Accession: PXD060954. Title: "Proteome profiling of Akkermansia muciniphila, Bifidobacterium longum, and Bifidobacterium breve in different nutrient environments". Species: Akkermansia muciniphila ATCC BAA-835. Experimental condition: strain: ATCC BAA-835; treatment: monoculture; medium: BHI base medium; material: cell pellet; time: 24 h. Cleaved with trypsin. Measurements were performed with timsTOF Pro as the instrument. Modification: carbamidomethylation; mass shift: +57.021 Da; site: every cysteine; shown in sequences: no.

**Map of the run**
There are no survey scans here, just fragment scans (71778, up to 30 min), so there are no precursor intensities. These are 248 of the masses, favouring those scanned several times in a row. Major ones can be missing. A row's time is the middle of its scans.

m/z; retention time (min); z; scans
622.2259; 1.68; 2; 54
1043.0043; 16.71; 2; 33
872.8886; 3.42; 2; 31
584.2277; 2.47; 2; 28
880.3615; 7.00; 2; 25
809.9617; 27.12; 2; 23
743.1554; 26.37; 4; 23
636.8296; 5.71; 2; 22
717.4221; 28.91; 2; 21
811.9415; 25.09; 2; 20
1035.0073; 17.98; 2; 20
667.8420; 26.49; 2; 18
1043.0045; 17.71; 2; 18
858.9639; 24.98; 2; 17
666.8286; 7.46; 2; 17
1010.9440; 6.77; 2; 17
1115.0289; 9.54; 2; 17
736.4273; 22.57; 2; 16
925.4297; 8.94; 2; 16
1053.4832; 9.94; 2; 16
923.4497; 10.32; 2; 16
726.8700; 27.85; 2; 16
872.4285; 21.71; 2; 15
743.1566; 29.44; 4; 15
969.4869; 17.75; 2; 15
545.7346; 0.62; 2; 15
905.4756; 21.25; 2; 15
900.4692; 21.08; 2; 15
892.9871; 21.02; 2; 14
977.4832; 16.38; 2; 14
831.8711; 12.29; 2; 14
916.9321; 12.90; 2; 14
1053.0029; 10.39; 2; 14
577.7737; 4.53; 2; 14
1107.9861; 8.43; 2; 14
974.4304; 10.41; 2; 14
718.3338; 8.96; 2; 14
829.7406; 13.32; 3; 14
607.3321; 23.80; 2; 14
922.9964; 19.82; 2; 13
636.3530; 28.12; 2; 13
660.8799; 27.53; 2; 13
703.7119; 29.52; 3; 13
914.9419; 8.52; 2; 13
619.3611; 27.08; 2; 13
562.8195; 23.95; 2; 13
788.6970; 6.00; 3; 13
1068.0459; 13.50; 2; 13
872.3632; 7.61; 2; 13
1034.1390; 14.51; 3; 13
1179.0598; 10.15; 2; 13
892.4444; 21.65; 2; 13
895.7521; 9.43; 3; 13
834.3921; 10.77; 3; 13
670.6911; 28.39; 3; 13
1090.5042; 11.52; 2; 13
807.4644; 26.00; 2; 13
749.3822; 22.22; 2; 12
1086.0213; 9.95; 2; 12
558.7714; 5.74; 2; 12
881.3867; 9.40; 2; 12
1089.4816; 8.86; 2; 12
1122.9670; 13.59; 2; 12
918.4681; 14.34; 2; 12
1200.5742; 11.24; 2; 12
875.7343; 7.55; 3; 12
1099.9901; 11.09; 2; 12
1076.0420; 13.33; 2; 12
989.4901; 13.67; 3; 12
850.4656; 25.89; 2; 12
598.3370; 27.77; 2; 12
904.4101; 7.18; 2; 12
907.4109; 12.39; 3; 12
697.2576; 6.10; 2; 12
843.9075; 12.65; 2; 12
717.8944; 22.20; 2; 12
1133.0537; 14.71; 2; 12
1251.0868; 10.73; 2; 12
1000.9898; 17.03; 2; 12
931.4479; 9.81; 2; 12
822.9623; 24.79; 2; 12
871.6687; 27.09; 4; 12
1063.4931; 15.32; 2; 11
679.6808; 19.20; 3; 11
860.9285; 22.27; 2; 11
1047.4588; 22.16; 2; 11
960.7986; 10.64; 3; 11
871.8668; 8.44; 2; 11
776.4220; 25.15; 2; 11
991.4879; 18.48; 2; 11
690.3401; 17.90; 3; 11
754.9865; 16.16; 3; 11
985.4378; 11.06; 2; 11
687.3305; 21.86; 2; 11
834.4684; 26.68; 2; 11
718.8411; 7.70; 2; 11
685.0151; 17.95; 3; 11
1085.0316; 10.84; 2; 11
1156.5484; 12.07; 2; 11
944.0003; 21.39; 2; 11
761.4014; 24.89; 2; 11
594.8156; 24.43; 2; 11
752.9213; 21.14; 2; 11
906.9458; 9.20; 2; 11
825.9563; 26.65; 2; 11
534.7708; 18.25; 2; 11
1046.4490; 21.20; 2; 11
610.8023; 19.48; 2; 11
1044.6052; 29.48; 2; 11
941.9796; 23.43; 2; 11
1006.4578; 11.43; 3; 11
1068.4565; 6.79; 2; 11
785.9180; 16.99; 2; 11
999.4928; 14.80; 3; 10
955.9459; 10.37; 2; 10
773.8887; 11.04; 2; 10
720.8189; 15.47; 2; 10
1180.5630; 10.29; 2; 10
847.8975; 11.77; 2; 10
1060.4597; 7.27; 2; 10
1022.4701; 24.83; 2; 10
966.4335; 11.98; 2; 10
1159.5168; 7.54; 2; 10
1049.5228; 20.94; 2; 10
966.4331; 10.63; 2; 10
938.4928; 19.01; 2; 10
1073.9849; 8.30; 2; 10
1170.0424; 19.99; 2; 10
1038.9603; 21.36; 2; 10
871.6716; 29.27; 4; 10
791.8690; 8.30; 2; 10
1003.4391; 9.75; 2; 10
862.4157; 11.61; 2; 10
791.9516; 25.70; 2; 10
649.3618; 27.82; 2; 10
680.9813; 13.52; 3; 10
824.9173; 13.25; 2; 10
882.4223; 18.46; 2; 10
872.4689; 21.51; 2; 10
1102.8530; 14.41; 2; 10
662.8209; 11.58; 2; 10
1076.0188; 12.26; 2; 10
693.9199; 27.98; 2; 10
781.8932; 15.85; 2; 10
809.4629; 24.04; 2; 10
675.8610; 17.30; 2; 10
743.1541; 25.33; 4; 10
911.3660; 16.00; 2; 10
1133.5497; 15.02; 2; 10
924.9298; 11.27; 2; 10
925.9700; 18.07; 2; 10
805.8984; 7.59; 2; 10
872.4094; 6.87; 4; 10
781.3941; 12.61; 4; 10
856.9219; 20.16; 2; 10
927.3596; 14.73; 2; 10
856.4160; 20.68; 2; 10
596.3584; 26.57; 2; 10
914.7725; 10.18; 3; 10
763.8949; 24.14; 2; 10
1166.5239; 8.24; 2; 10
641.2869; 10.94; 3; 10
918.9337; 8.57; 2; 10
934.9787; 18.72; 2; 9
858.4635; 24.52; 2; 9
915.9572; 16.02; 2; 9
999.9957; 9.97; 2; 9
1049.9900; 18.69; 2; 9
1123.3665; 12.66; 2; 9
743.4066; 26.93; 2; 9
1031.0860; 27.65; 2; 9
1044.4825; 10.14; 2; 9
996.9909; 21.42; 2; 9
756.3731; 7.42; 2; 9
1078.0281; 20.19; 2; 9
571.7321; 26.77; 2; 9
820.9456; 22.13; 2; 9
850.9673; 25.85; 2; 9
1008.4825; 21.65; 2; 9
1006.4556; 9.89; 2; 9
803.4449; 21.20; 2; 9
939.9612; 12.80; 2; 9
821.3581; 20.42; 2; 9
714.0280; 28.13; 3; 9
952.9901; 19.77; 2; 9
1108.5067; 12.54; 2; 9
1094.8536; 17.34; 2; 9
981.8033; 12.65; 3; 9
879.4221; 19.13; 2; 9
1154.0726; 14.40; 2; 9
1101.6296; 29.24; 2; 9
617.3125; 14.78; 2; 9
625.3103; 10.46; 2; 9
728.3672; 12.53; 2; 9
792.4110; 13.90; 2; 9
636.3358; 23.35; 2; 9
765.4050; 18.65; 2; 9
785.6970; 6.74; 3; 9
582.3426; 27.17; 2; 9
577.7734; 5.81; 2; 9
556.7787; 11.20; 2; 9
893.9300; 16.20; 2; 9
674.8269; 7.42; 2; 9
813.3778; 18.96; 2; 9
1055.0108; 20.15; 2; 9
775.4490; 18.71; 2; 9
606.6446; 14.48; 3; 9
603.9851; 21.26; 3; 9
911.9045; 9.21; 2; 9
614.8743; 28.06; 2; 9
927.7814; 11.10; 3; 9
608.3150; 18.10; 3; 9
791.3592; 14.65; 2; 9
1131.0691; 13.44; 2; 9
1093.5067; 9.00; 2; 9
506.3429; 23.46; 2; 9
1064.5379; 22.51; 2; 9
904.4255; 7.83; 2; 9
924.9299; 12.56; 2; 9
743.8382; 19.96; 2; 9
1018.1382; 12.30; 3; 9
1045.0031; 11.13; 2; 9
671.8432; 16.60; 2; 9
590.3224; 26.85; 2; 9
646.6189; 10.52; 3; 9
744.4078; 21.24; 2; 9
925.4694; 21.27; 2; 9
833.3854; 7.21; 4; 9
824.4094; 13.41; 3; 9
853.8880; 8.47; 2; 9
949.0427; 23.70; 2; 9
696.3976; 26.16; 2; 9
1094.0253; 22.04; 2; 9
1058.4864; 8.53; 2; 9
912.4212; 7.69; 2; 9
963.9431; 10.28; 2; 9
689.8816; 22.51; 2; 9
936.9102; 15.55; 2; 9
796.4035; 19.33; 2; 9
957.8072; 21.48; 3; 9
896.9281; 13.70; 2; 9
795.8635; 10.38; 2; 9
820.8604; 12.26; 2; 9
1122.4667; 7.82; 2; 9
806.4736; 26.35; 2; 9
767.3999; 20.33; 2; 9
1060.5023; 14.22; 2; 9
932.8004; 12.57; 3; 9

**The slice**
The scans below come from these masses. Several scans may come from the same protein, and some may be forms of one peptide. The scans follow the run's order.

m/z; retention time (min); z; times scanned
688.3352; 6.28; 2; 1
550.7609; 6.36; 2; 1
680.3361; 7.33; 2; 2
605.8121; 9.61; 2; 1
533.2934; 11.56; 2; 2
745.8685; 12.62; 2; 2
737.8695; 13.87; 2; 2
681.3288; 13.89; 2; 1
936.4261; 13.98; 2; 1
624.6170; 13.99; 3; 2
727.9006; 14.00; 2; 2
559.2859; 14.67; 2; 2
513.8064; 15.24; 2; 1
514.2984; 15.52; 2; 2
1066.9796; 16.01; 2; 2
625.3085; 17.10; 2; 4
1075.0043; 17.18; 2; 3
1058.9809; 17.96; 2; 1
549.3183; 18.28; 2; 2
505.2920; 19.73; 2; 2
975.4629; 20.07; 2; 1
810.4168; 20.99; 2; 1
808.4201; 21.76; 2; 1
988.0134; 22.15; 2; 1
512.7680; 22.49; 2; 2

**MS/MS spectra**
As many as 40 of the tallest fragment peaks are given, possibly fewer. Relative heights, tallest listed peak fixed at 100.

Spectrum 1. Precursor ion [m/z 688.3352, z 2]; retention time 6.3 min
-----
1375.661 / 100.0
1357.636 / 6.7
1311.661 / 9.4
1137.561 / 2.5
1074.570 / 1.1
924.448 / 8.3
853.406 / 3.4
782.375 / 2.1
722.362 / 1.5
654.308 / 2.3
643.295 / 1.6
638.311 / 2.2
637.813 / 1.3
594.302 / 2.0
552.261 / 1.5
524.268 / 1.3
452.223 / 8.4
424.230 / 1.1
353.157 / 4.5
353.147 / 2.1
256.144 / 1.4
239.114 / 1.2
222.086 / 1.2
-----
Peak labels:
precursor 1375.661
b(4) 452.223
b(9) 924.448
b(3) 353.157
y(8) 853.406
y(11) 1137.561
y(6) 654.308
y(7) 782.375
b(6) 594.302
b(7) 722.362
y(12)++ 637.813
b(2) 239.114
a(4) 424.230
Rank 1: THNVAAQTTTM[Oxidation]GK - 0.99

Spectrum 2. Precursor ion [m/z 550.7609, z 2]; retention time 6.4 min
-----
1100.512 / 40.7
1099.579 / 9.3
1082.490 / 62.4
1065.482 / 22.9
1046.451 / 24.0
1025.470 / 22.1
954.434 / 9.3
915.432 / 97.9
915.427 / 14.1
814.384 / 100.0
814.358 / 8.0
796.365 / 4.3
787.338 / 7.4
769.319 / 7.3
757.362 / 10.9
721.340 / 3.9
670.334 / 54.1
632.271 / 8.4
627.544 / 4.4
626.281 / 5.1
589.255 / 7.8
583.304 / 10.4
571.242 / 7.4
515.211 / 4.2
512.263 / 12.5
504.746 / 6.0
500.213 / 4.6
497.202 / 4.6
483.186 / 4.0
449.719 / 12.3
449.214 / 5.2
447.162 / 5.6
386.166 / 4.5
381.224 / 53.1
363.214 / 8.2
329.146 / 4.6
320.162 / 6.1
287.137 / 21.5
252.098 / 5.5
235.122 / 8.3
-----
Peak labels:
y(8) 814.384
y(9) 915.432
y(6) 670.334
y(3) 381.224
precursor 1100.512
y(10)-H2O 1025.470
b(3) 287.137
y(4) 512.263
y(7) 757.362
y(5) 583.304
y(3)-H2O 363.214
b(7) 589.255
b(7)-H2O 571.242
y(9)-H2O++ 449.214
b(6)-H2O 500.213
y(8)-H2O 796.365
Rank 1: GQTGSSAMPHK - 0.99

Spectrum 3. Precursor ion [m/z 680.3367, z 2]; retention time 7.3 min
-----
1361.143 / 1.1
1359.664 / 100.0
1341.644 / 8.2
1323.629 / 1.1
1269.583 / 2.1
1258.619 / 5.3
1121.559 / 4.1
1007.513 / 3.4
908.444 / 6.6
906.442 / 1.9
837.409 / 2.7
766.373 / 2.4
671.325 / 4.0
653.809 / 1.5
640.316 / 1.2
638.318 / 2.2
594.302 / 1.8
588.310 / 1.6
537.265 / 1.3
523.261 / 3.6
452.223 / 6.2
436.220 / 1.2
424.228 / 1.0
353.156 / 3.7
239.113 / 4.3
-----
Compared with scan 1, this peptide measures about 16.00 Da lighter. Shared peaks include scan 1's b(2), b(3), b(4) and b(6). Moved by the same mass: that scan's y(6) to 638.318, y(7) to 766.373, y(8) to 837.409, y(11) to 1121.559.
Peak labels:
precursor 1359.664
y(9) 908.444
b(4) 452.223
y(12) 1258.619
b(2) 239.113
y(11) 1121.559
precursor-H2O++ 671.325
b(3) 353.156
b(5) 523.261
y(10) 1007.513
y(8) 837.409
y(7) 766.373
y(6) 638.318
b(9)-H2O 906.442
b(6) 594.302
y(5) 537.265
y(4) 436.220
a(4) 424.228
Rank 1: THNVAAQTTTMGK - 0.99

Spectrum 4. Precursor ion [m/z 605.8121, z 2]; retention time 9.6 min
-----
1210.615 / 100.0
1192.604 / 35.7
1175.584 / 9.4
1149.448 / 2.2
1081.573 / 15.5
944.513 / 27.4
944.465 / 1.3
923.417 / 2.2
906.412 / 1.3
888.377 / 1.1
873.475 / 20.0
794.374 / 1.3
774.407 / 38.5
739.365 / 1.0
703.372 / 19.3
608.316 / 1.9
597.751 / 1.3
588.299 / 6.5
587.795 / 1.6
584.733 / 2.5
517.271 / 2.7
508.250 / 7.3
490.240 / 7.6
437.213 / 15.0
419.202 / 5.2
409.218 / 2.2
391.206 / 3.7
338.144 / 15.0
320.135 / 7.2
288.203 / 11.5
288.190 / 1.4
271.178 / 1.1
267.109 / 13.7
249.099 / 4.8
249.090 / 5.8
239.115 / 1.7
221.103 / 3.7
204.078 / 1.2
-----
Peak labels:
precursor 1210.615
y(7) 774.407
y(9) 944.513
y(8) 873.475
y(6) 703.372
y(10) 1081.573
b(3) 338.144
b(4) 437.213
b(2) 267.109
y(2) 288.203
b(5)-H2O 490.240
b(5) 508.250
b(3)-H2O 320.135
b(4)-H2O 419.202
b(2)-H2O 249.099
y(4) 517.271
a(4) 409.218
b(9) 923.417
a(2) 239.115
y(2)-NH3 271.178
Rank 1: EHAVAVSNDLR - 0.99

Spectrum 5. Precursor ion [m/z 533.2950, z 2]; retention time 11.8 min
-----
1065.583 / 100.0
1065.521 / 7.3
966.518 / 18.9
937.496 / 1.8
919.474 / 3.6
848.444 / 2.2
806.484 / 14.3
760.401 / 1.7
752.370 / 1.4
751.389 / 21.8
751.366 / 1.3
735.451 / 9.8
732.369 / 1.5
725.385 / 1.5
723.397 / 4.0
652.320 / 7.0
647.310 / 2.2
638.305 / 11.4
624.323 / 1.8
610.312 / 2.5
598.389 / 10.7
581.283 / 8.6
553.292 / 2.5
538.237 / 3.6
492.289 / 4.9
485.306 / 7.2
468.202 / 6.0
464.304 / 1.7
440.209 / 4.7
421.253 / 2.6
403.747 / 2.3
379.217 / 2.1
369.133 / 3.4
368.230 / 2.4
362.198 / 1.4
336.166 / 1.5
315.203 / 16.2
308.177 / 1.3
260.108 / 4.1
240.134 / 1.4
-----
Peak labels:
precursor 1065.583
b(7) 751.389
y(9) 966.518
y(3) 315.203
y(8) 806.484
b(6) 638.305
y(6) 598.389
y(7) 735.451
b(5) 581.283
y(5) 485.306
b(4) 468.202
a(4) 440.209
b(2) 260.108
a(7) 723.397
b(9) 919.474
int. CAH 369.133
int. HLGI 421.253
a(6) 610.312
a(5) 553.292
y(7)++ 368.230
y(8)++ 403.747
b(8) 848.444
Rank 1: VCAHLGIPAK - 0.99

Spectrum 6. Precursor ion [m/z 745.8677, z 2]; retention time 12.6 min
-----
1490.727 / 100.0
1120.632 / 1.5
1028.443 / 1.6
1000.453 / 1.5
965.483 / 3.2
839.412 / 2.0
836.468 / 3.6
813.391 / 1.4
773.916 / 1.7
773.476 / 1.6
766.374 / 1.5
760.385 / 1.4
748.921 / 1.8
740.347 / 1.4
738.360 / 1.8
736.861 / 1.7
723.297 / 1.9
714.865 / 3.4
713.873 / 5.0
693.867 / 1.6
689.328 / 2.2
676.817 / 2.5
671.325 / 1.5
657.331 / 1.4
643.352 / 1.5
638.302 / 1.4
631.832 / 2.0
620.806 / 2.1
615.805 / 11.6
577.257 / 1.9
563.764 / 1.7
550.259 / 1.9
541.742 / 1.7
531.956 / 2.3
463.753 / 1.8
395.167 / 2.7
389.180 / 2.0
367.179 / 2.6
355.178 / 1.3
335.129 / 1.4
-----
Peak labels:
precursor 1490.727
y(12)++ 615.805
precursor-CH4SO++ 713.873
y(8) 836.468
y(9) 965.483
y(13)++ 689.328
b(4) 389.180
b(8) 839.412
b(11)++ 563.764
precursor-H2O++ 736.861
y(13)-CH4SO++ 657.331
Rank 1: LM[Oxidation]AGHELATEGFAK - 0.90

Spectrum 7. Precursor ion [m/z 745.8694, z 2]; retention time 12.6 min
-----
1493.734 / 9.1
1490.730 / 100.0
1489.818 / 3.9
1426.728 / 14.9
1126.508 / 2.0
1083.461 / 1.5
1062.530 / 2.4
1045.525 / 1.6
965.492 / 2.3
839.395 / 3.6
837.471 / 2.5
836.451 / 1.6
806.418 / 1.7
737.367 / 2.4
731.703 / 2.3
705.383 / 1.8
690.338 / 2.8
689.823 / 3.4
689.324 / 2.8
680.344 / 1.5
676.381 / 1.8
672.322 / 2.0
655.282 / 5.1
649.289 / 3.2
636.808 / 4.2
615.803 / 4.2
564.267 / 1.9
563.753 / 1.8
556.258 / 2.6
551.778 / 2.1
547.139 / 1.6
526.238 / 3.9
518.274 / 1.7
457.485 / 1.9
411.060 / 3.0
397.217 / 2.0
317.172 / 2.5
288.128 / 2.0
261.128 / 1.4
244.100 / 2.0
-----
The same precursor as scan 6 and at about the same time. The peaks in common include that scan's b(8), b(11)++, y(8), y(9), y(12)++ and y(13)++.
Peak labels:
b(6) 655.282
y(12)++ 615.803
b(5) 526.238
b(8) 839.395
y(13)++ isotope 689.823
y(13)++ 689.324
precursor-NH3++ 737.367
y(9) 965.492
y(10)++ 551.778
b(11) 1126.508
b(11)++ 563.753
y(8) 836.451
b(2) 261.128
Rank 1: LM[Oxidation]AGHELATEGFAK - 0.99

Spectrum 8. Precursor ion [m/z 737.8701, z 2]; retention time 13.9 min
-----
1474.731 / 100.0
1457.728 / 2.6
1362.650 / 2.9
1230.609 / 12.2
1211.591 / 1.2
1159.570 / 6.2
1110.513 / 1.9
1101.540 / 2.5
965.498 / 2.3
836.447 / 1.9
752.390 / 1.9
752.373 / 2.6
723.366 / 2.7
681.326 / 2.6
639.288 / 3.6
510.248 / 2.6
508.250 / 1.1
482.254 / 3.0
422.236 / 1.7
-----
Relative to scan 7, this peptide measures about 16.00 Da lighter. Recurring here: that scan's y(8) and y(9). Shifted by that mass, divided by the ion's charge: that scan's b(5) to 510.248, b(6) to 639.288, b(11) to 1110.513, y(13)++ to 681.326.
Peak labels:
precursor 1474.731
y(12) 1230.609
y(11) 1159.570
b(6) 639.288
a(5) 482.254
y(7) 723.366
y(13)++ 681.326
b(7) 752.373
b(5) 510.248
y(9) 965.498
y(8) 836.447
b(11) 1110.513
y(4) 422.236
Rank 1: LMAGHELATEGFAK - 0.99

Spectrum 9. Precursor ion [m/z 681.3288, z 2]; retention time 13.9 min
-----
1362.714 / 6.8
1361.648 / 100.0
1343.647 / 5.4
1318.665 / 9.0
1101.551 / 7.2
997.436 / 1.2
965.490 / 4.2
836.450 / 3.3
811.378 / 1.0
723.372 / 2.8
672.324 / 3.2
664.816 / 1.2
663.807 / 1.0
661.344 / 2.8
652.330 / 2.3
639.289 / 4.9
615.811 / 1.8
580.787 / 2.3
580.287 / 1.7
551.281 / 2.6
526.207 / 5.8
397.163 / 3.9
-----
Against scan 8, this peptide measures about 113.08 Da lighter. Shared peaks include that scan's y(7), y(8) and y(9). Shifted by that mass: scan 8's b(5) to 397.163 (b(4) here), b(6) to 526.207 (b(5) here), b(7) to 639.289 (b(6) here), b(11) to 997.436 (b(10) here).
Peak labels:
precursor 1361.648
b(5) 526.207
b(6) 639.289
y(9) 965.490
b(4) 397.163
y(8) 836.450
precursor-H2O++ 672.324
y(7) 723.372
y(5) 551.281
y(11)++ isotope 580.787
y(6) 652.330
y(12)++ 615.811
y(11)++ 580.287
b(10) 997.436
b(8) 811.378
Rank 1: MAGHELATEGFAK - 0.99

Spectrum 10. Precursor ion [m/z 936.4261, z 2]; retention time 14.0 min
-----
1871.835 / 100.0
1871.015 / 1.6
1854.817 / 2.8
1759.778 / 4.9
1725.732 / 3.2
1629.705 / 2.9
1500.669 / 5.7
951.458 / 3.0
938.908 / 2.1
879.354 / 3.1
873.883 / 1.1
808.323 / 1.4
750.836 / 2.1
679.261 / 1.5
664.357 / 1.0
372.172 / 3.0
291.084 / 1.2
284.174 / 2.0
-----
Peak labels:
precursor 1871.835
y(12) 1500.669
b(14) 1725.732
b(3) 372.172
y(8) 951.458
y(13) 1629.705
y(12)++ 750.836
y(2) 284.174
b(6) 808.323
Rank 1: IEEFCELAGCEHIHK - 0.90

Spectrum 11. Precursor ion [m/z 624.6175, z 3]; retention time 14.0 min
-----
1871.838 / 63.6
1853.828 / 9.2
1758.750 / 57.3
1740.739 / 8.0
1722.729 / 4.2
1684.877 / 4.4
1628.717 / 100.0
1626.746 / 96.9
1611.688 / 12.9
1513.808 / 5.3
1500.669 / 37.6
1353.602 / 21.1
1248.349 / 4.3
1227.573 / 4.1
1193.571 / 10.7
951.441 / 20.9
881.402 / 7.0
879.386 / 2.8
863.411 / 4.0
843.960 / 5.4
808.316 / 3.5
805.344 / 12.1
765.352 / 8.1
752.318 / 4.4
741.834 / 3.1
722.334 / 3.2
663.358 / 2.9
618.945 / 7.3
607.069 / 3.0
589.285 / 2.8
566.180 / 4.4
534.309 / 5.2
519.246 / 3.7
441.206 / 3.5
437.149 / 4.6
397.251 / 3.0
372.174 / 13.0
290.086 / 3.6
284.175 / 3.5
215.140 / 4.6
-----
The same neutral mass as scan 10, in a different charge state and at about the same time. The peaks in common include scan 10's b(3), b(6), y(2), y(8) and y(12).
Peak labels:
precursor 1871.838
y(14) 1758.750
y(12) 1500.669
y(11) 1353.602
y(8) 951.441
b(3) 372.174
y(13)-H2O 1611.688
y(10) 1193.571
y(14)-H2O 1740.739
precursor-NH3+++ 618.945
y(4) 534.309
int. EFC 437.149
a(2) 215.140
b(4) 519.246
b(6) 808.316
y(2) 284.175
y(12)-H2O++ 741.834
y(3) 397.251
y(5) 663.358
Rank 1: IEEFCELAGCEHIHK - 0.99

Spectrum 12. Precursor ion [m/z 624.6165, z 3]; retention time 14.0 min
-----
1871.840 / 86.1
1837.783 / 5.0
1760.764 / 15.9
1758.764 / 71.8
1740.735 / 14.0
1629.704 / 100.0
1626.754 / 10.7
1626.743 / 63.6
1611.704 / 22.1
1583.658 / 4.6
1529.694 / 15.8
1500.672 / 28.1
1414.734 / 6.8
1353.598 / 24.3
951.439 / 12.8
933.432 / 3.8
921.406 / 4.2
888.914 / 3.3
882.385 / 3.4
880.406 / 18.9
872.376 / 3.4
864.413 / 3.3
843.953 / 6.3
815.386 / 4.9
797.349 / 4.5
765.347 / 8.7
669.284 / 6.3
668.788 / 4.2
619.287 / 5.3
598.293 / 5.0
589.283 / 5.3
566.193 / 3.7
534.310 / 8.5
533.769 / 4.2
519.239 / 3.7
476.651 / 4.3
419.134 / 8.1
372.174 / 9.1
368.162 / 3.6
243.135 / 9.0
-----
Same precursor as scan 11 and at about the same time. Shared peaks include scan 11's b(3), b(4), y(4), y(8), y(11), y(12) and y(14).
Peak labels:
y(13) 1629.704
precursor 1871.840
y(14) 1758.764
y(12) 1500.672
y(11) 1353.598
y(13)-H2O 1611.704
y(7) 880.406
y(14)-H2O 1740.735
y(8) 951.439
b(3) 372.174
b(2) 243.135
y(4) 534.310
y(11)-NH3++ isotope 669.284
y(11)-NH3++ 668.788
b(7) 921.406
y(8)-H2O 933.432
b(4) 519.239
int. EEFC 566.193
Rank 1: IEEFCELAGCEHIHK - 0.99

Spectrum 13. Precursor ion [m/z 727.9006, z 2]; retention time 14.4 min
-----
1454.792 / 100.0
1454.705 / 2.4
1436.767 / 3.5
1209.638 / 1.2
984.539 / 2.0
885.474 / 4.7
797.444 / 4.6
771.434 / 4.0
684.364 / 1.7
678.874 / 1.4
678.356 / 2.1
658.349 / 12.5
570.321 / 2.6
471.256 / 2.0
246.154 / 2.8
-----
Peak labels:
precursor 1454.792
y(6) 658.349
y(8) 885.474
b(7) 797.444
y(7) 771.434
y(2) 246.154
b(5) 570.321
y(12)++ 678.356
b(4) 471.256
y(9) 984.539
b(6) 684.364
b(11) 1209.638
Rank 1: VKDQVNLPSIDAR - 0.99

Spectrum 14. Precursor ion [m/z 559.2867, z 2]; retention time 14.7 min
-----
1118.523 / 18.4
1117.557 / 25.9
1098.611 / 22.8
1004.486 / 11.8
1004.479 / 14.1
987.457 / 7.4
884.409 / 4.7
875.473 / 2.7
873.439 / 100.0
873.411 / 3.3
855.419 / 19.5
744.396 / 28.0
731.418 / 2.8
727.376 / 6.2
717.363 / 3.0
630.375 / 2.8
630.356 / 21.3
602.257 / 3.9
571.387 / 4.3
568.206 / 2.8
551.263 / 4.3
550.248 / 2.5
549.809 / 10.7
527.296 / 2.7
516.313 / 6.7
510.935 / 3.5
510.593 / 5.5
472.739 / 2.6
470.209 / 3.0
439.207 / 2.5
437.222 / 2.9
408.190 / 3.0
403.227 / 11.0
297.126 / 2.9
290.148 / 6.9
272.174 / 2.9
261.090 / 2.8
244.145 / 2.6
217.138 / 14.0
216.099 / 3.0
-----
Peak labels:
y(7) 873.439
y(6) 744.396
precursor 1117.557
y(5) 630.356
y(7)-H2O 855.419
a(2) 217.138
y(8) 1004.486
y(3) 403.227
y(8)-NH3 987.457
y(2) 290.148
y(4) 516.313
y(6)-NH3 727.376
b(5) 602.257
b(4)-H2O 470.209
y(7)++ 437.222
int. ME 261.090
Rank 1: IMENNLLDR - 0.99

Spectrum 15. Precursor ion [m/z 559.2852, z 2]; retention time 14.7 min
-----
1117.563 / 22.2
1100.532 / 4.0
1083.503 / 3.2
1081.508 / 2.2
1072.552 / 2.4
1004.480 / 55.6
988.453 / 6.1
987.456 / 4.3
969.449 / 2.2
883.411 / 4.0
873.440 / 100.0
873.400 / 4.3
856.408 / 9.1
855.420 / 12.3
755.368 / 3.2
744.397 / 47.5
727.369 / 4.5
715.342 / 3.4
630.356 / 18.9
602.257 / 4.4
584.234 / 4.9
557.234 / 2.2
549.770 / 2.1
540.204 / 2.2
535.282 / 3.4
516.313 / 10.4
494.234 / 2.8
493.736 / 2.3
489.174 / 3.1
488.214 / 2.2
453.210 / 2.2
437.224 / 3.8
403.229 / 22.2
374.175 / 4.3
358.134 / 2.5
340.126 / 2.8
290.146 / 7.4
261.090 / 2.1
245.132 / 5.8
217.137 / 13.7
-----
Same precursor as scan 14 and at about the same time. The peaks in common include scan 14's y(2), y(3), y(4), y(5), y(6), y(7), y(7)++ and y(8).
Peak labels:
y(7) 873.440
y(8) 1004.480
y(6) 744.397
precursor 1117.563
y(3) 403.229
y(5) 630.356
a(2) 217.137
y(4) 516.313
y(7)-NH3 856.408
y(2) 290.146
b(2) 245.132
y(6)-NH3 727.369
b(5) 602.257
y(8)-NH3 987.456
b(3) 374.175
y(7)++ 437.224
b(6) 715.342
int. MENN 489.174
int. ENN-H2O 340.126
y(8)-NH3++ 494.234
int. ENN 358.134
y(8)-H2O++ 493.736
b(4) 488.214
int. ME 261.090
Rank 1: IMENNLLDR - 0.99

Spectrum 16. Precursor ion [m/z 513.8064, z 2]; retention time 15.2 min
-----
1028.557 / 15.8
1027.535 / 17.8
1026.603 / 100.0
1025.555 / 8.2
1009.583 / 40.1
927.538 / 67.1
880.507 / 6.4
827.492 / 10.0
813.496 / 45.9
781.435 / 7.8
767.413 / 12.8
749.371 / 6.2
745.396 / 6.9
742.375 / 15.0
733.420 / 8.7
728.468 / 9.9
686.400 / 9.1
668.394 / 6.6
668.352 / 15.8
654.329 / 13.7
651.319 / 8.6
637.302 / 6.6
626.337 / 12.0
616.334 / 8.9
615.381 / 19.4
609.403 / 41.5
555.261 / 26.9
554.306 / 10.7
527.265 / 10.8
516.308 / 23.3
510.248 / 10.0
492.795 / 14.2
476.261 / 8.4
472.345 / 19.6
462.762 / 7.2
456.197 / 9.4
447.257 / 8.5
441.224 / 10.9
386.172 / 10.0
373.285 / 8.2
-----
Peak labels:
precursor 1026.603
y(8) 927.538
y(7) 813.496
y(5) 609.403
b(5) 555.261
y(4) 472.345
b(6) 654.329
b(7) 767.413
a(6) 626.337
int. GFHV 441.224
a(5) 527.265
int. NGFH 456.197
b(6)-NH3 637.302
b(8) 880.507
Rank 1: VNGFHVILK - 0.99

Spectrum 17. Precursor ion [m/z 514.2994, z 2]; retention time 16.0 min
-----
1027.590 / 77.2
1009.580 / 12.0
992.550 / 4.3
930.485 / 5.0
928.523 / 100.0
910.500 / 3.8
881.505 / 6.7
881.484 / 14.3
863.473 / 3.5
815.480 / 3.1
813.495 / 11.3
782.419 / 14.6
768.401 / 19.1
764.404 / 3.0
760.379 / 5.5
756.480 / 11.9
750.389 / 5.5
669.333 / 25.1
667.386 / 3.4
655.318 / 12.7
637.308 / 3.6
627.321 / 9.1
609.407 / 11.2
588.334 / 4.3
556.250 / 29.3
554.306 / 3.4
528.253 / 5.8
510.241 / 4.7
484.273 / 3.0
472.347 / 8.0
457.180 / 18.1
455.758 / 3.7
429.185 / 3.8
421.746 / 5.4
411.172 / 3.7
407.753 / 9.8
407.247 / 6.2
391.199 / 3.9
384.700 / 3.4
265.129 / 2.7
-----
Relative to scan 16, the neutral mass is about 0.99 Da heavier. Shared peaks include that scan's y(4), y(5) and y(7). Shifted by that mass: that scan's b(5) to 556.250, b(6) to 655.318, b(7) to 768.401, b(8) to 881.484, y(8) to 928.523.
Peak labels:
y(8) 928.523
precursor 1027.590
b(5) 556.250
b(7) 768.401
int. N[Deamidated]GFH 457.180
b(8) 881.484
b(6) 655.318
y(6) 756.480
y(7) 813.495
y(5) 609.407
a(6) 627.321
y(4) 472.347
y(7)++ 407.247
a(5) 528.253
b(7)-H2O 750.389
b(6)-H2O 637.308
b(8)-H2O 863.473
b(7)++ 384.700
Rank 1: VN[Deamidated]GFHVILK - 0.99

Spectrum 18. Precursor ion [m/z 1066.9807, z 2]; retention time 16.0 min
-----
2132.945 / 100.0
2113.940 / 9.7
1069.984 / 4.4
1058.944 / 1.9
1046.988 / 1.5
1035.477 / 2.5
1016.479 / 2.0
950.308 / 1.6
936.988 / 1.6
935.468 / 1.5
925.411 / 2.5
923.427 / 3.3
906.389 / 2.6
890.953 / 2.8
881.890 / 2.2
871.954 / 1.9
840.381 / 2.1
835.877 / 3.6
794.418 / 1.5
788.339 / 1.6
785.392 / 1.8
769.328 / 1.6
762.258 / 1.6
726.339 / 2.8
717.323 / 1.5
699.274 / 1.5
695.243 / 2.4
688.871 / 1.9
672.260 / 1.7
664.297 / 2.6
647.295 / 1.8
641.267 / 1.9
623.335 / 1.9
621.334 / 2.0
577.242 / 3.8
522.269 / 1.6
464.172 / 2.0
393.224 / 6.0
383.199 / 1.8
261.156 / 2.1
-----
Peak labels:
y(3) 393.224
y(16)++ 835.877
b(9) 923.427
y(14)-H2O++ 726.339
b(6) 664.297
b(9)-NH3 906.389
b(2) 261.156
y(5) 621.334
y(12)-H2O++ 647.295
y(4) 522.269
y(8) 935.468
Rank 1: IFDSNSSATGM[Oxidation]ADAQVEAFR - 0.90

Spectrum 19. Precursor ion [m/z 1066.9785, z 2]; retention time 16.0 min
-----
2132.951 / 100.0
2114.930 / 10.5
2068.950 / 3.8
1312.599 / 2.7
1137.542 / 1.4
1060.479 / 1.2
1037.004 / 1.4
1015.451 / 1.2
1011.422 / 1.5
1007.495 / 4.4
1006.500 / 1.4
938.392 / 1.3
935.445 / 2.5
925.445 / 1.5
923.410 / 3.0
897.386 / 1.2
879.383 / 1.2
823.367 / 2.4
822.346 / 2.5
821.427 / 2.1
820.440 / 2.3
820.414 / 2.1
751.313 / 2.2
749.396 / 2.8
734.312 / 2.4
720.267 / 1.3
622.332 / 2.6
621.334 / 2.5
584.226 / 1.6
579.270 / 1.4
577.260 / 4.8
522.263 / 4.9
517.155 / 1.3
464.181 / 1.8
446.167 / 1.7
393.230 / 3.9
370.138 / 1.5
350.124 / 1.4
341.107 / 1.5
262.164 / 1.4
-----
Same precursor as scan 18 and at about the same time. Recurring here: scan 18's b(9), y(3), y(4) and y(5).
Peak labels:
precursor 2132.951
y(4) 522.263
b(5) 577.260
y(3) 393.230
b(9) 923.410
y(6) 749.396
y(5) 621.334
y(8) 935.445
b(7)-NH3 734.312
y(7) 820.440
b(7) 751.313
y(9) 1006.500
y(17)++ 879.383
Rank 1: IFDSNSSATGM[Oxidation]ADAQVEAFR - 0.99

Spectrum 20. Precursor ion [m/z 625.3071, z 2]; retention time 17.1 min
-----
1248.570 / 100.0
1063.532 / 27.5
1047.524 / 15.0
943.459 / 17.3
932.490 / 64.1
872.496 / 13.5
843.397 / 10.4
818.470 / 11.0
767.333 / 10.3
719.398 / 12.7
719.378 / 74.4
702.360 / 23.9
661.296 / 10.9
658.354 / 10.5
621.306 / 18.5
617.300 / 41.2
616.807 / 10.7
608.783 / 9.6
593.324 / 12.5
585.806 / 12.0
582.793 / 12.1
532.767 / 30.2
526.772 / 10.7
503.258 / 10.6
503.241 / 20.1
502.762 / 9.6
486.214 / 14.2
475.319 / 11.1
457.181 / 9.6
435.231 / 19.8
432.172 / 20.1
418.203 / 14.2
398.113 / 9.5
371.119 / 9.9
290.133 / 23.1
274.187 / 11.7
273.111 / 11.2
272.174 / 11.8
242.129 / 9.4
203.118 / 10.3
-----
Peak labels:
y(6) 719.378
y(8) 932.490
y(9) 1063.532
y(6)-NH3 702.360
a(2) 290.133
b(3) 432.172
y(3) 435.231
y(3)-NH3 418.203
y(2) 272.174
precursor-NH3++ 616.807
Rank 1: WMNVGQVYPR - 0.99

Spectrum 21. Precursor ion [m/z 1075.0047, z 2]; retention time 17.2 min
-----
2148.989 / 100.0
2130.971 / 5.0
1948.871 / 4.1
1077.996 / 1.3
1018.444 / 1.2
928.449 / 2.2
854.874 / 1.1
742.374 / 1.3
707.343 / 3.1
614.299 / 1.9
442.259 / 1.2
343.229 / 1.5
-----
Peak labels:
precursor 2148.989
y(18) 1948.871
y(6) 707.343
b(9) 928.449
b(7) 614.299
b(8) 742.374
y(19)++ 1018.444
b(5) 442.259
Rank 1: ISGLAGDQWNEGDVSCSVVR - 0.90

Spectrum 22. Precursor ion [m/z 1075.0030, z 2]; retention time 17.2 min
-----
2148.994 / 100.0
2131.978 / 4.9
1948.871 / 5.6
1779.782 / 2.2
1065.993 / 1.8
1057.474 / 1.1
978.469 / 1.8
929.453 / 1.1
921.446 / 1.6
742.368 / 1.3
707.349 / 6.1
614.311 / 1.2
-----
The same precursor as scan 21 and at about the same time. Recurring here: scan 21's b(7), b(8), y(6) and y(18).
Peak labels:
precursor 2148.994
y(6) 707.349
y(18) 1948.871
y(9) 978.469
precursor-H2O++ 1065.993
y(8) 921.446
b(8) 742.368
b(7) 614.311
Rank 1: ISGLAGDQWNEGDVSCSVVR - 0.90

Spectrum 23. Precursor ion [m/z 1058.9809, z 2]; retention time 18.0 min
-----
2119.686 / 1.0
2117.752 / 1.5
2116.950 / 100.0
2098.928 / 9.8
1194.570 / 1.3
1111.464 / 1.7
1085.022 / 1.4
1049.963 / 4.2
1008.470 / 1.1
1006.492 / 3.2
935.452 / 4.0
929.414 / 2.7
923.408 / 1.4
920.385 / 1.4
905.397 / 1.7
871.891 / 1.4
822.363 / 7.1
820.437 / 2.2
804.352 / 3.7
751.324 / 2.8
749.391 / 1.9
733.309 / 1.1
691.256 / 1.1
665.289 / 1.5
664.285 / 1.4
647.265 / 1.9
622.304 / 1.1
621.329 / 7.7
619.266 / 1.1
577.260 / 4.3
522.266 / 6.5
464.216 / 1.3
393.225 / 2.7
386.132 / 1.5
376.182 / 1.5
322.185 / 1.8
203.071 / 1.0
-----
Compared with scan 19, this peptide measures about 16.00 Da lighter. The peaks in common include scan 19's b(9), y(3), y(4), y(5), y(6), y(7), y(8) and y(9).
Peak labels:
precursor 2116.950
y(5) 621.329
b(8) 822.363
y(4) 522.266
b(5) 577.260
precursor-H2O++ 1049.963
y(8) 935.452
b(8)-H2O 804.352
y(9) 1006.492
b(7) 751.324
y(3) 393.225
y(7) 820.437
b(6)-NH3 647.265
y(6) 749.391
y(2) 322.185
b(11) 1111.464
b(9)-H2O 905.397
b(3) 376.182
b(9) 923.408
b(6) 664.285
y(18)-NH3++ 920.385
y(11) 1194.570
b(7)-H2O 733.309
Rank 1: IFDSNSSATGMADAQVEAFR - 0.99

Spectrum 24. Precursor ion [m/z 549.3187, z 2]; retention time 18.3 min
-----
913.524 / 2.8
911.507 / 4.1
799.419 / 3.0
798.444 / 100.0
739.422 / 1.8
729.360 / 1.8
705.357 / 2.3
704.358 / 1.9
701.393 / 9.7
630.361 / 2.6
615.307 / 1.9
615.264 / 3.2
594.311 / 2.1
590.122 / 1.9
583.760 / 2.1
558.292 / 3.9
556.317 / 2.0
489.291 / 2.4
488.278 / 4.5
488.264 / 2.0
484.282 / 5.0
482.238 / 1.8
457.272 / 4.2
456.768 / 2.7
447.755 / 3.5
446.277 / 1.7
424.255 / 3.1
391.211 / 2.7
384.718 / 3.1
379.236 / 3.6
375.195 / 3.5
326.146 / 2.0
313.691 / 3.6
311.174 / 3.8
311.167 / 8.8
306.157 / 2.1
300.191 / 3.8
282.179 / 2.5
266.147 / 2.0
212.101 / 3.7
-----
Peak labels:
y(7) 798.444
y(6) 701.393
y(4) 488.278
b(3) 300.191
int. PN 212.101
b(4)-H2O 379.236
y(8)-NH3++ 447.755
y(3) 375.195
int. VIPN 424.255
y(7)-NH3++ 391.211
b(3)-H2O 282.179
Rank 1: SVIPNVLAER - 0.90

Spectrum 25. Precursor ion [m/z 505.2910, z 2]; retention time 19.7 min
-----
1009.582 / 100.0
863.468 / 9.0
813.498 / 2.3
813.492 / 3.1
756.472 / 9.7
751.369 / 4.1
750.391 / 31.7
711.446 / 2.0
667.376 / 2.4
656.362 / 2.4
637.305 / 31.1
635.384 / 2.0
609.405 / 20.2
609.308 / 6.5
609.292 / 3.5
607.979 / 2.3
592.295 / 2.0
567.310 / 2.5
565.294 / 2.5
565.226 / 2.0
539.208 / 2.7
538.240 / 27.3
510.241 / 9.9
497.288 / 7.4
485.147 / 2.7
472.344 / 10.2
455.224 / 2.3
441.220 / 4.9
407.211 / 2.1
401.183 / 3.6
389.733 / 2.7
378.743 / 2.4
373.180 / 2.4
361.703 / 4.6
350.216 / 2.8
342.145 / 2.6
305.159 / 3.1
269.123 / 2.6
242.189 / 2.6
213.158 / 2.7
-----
Relative to scan 16, the neutral mass is about 17.03 Da lighter. Shared peaks include that scan's y(4), y(5) and y(7). Shifted by that mass: that scan's b(5) to 538.240, b(6) to 637.305, b(7) to 750.391, b(8) to 863.468.
Peak labels:
precursor 1009.582
b(7) 750.391
b(6) 637.305
b(5) 538.240
y(5) 609.405
y(4) 472.344
a(5) 510.241
y(6) 756.472
b(8) 863.468
int. FHVI 497.288
a(6) 609.308
int. GFHV 441.220
b(4) 401.183
int. HVI 350.216
int. VI 213.158
y(6)++ 378.743
y(7) 813.498
Rank 1: VN[Ammonia-loss]GFHVILK - 0.75

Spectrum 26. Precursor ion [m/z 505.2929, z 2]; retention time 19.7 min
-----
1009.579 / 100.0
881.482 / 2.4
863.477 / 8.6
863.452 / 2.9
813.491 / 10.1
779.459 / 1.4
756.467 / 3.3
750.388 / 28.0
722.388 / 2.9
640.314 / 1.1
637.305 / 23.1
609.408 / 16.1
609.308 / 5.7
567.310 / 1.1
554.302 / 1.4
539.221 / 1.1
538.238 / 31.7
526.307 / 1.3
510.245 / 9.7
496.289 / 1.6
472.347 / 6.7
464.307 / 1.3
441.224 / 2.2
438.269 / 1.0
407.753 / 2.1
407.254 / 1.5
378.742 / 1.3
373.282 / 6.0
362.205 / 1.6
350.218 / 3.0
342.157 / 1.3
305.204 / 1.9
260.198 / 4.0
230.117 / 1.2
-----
Relative to scan 16, the neutral mass is about 17.03 Da lighter. Recurring here: that scan's y(4), y(5) and y(7). Shifted by that mass: that scan's b(5) to 538.238, b(6) to 637.305, b(7) to 750.388, b(8) to 863.477.
Peak labels:
precursor 1009.579
b(5) 538.238
b(7) 750.388
b(6) 637.305
y(5) 609.408
y(7) 813.491
a(5) 510.245
b(8) 863.477
y(4) 472.347
y(3) 373.282
a(6) 609.308
y(2) 260.198
y(6) 756.467
int. HVI 350.218
int. GFHV 441.224
y(5)++ 305.204
precursor-H2O++ 496.289
y(7)++ 407.254
int. GFH 342.157
y(6)++ 378.742
Rank 1: VN[Ammonia-loss]GFHVILK - 0.75

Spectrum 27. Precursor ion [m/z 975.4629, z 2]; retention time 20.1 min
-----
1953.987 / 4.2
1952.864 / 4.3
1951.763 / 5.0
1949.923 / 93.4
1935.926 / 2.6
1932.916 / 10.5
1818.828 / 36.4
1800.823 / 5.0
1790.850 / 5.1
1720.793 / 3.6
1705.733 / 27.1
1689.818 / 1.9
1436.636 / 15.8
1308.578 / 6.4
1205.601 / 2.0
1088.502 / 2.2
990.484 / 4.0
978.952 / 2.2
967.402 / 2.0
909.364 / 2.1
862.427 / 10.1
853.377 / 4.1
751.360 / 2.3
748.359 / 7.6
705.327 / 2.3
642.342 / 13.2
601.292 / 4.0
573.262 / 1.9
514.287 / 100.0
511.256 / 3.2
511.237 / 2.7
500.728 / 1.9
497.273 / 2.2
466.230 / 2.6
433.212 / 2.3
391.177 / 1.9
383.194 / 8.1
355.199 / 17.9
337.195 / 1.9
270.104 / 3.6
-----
Peak labels:
y(5) 514.287
precursor 1949.923
b(17) 1818.828
b(16) 1705.733
b(13) 1436.636
y(6) 642.342
y(8) 862.427
int. PGDI 383.194
b(6) 748.359
b(12) 1308.578
b(17)-H2O 1800.823
b(16)++ 853.377
y(10) 990.484
b(5) 601.292
b(10) 1088.502
b(11)++ 573.262
Rank 1: EVTDRFPDGAGYQPGDIL - 0.99

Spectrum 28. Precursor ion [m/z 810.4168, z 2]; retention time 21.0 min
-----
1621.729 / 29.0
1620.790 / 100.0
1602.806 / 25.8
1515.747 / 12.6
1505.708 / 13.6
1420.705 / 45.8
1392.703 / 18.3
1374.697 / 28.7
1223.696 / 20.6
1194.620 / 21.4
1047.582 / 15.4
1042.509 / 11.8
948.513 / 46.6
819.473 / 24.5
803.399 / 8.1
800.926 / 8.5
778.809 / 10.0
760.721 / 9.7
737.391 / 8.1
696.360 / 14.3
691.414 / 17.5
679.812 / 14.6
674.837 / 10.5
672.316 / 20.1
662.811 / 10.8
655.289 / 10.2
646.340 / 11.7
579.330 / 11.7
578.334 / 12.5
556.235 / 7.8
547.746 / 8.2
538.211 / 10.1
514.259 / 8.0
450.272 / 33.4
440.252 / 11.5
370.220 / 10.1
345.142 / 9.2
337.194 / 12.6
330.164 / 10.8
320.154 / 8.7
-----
Peak labels:
y(7) 948.513
y(3) 450.272
y(11)-NH3 1374.697
y(6) 819.473
b(6) 672.316
y(5) 691.414
y(8) 1047.582
y(11)++ 696.360
y(4) 578.334
b(9) 1042.509
b(3) 330.164
b(6)-NH3 655.289
int. TEN 345.142
Rank 1: DLTENVEQLQIW[Trp->Kynurenin]K - 0.90

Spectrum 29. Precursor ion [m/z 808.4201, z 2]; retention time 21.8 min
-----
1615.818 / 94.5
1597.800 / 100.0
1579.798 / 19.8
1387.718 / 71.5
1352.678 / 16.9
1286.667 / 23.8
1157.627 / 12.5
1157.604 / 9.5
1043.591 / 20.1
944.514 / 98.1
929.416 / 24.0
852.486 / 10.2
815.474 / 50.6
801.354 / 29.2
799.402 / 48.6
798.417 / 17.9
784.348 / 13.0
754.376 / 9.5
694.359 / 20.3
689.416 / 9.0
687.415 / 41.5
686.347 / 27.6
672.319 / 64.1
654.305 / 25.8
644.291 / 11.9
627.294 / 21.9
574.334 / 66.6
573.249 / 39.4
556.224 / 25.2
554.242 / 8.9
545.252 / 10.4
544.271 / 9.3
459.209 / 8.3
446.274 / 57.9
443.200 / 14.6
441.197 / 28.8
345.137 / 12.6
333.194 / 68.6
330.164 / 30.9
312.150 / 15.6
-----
Compared with scan 28, the neutral mass is about 3.99 Da lighter. Shared peaks include scan 28's b(3) and b(6). Shifted by that mass: that scan's y(3) to 446.274, y(4) to 574.334, y(5) to 687.415, y(6) to 815.474, y(7) to 944.514.
Peak labels:
y(7) 944.514
precursor 1615.818
y(11) 1387.718
y(2) 333.194
y(4) 574.334
b(6) 672.319
y(3) 446.274
y(6) 815.474
precursor-H2O++ 799.402
y(5) 687.415
b(5) 573.249
b(3) 330.164
b(7) 801.354
b(4)-H2O 441.197
b(6)-H2O 654.305
b(5)-NH3 556.224
b(8) 929.416
y(10) 1286.667
y(11)++ 694.359
y(8) 1043.591
b(3)-H2O 312.150
int. TEN 345.137
y(9) 1157.627
a(5) 545.252
b(4) 459.209
Rank 1: DLTENVEQLQIWK - 0.99

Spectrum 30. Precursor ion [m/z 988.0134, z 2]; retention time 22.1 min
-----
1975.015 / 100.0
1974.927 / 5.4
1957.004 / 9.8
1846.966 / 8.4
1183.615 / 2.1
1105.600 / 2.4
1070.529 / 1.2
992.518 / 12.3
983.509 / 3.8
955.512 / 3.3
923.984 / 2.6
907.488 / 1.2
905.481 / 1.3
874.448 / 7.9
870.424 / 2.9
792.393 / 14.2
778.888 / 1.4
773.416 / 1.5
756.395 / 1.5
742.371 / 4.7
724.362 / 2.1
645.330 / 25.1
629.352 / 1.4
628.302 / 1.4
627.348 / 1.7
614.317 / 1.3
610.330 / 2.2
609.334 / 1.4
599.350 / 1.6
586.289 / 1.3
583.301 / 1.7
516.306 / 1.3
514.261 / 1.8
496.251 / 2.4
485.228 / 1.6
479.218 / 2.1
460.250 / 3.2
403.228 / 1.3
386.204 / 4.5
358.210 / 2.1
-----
Peak labels:
precursor 1975.015
y(6) 645.330
y(7) 792.393
y(9) 992.518
y(17) 1846.966
y(16)++ 874.448
b(8) 742.371
b(5) 386.204
b(10) 983.509
a(10) 955.512
y(4) 460.250
b(9) 870.424
y(17)++ 923.984
b(6)-H2O 496.251
y(10) 1105.600
b(8)-H2O 724.362
b(12) 1183.615
a(5) 358.210
b(6) 514.261
b(7) 627.348
a(7) 599.350
y(6)-NH3 628.302
b(7)-H2O 609.334
y(8) 905.481
b(11) 1070.529
Rank 1: GAVGTQLDQLSLFGQDAVR - 0.99

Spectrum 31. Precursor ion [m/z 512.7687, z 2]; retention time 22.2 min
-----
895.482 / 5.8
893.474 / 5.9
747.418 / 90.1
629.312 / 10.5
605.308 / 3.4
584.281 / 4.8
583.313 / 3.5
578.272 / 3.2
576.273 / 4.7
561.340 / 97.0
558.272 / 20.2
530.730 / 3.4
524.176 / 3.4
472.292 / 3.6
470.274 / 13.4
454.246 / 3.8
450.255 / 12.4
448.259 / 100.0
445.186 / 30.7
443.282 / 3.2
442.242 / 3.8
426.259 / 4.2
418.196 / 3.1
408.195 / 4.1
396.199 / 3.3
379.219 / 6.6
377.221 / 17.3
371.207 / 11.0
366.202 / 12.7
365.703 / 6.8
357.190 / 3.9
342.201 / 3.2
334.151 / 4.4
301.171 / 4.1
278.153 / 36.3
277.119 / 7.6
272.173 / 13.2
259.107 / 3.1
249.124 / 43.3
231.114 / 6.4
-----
Peak labels:
y(4) 448.259
y(5) 561.340
y(6) 747.418
a(2) 249.124
y(2) 278.153
b(3)-H2O 445.186
b(4)-H2O 558.272
y(3) 377.221
int. WIAV 470.274
y(6)-NH3++ isotope 366.202
int. WIA 371.207
b(5)-H2O 629.312
b(2) 277.119
y(6)-NH3++ 365.703
int. VM 231.114
b(4) 576.273
int. FW 334.151
b(2)-H2O 259.107
Rank 1: EFWIAVMK via the M+1 peak - 0.99

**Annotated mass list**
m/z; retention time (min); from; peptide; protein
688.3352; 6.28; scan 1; THNVAAQTTTM[Oxidation]GK; Adenylosuccinate lyase (B2UNN8)
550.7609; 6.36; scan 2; GQTGSSAMPHK; Adenylosuccinate lyase (B2UNN8)
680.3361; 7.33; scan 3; THNVAAQTTTMGK; Adenylosuccinate lyase (B2UNN8)
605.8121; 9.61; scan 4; EHAVAVSNDLR; Adenylosuccinate lyase (B2UNN8)
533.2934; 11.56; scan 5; VCAHLGIPAK; Adenylosuccinate lyase (B2UNN8)
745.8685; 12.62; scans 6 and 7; LM[Oxidation]AGHELATEGFAK; Adenylosuccinate lyase (B2UNN8)
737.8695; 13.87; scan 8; LMAGHELATEGFAK; Adenylosuccinate lyase (B2UNN8)
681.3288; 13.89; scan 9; MAGHELATEGFAK; Adenylosuccinate lyase (B2UNN8)
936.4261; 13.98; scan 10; IEEFCELAGCEHIHK; Adenylosuccinate lyase (B2UNN8)
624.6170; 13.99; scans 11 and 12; IEEFCELAGCEHIHK; Adenylosuccinate lyase (B2UNN8)
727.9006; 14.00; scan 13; VKDQVNLPSIDAR; Adenylosuccinate lyase (B2UNN8)
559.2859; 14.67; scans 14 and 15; IMENNLLDR; Adenylosuccinate lyase (B2UNN8)
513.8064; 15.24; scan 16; VNGFHVILK; Adenylosuccinate lyase (B2UNN8)
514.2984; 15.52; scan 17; VN[Deamidated]GFHVILK; Adenylosuccinate lyase (B2UNN8)
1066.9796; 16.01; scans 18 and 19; IFDSNSSATGM[Oxidation]ADAQVEAFR; Adenylosuccinate lyase (B2UNN8)
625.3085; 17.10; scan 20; WMNVGQVYPR; Adenylosuccinate lyase (B2UNN8)
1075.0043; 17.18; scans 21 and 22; ISGLAGDQWNEGDVSCSVVR; Adenylosuccinate lyase (B2UNN8)
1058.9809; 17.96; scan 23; IFDSNSSATGMADAQVEAFR; Adenylosuccinate lyase (B2UNN8)
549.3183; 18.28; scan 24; SVIPNVLAER; Adenylosuccinate lyase (B2UNN8)
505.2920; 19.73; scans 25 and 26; VN[Ammonia-loss]GFHVILK (uncertain); Adenylosuccinate lyase (B2UNN8), if the peptide is right
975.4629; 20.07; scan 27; EVTDRFPDGAGYQPGDIL; Adenylosuccinate lyase (B2UNN8)
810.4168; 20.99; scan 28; DLTENVEQLQIW[Trp->Kynurenin]K; Adenylosuccinate lyase (B2UNN8)
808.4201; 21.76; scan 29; DLTENVEQLQIWK; Adenylosuccinate lyase (B2UNN8)
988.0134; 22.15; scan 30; GAVGTQLDQLSLFGQDAVR; Adenylosuccinate lyase (B2UNN8)
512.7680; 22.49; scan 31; EFWIAVMK via the M+1 peak; Adenylosuccinate lyase (B2UNN8)

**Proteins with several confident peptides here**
- Scans 1, 2, 3, 4, 5, 6, 7, 8, 9, 10, 11, 12, 13, 14, 15, 16, 17, 18, 19, 20, 21, 22, 23, 24, 27, 28, 29, 30 and 31: 18 peptides of Adenylosuccinate lyase (Amuc_1941, B2UNN8). These scans cover residues 2-11, 32-39, 59-71, 83-97, 103-115, 147-159, 189-207, 215-234, 260-284, 293-301, 307-326, 394-404, 408-416, 433-452 and 457-474 of its 474 residues. Scans 25 and 26 may belong here too.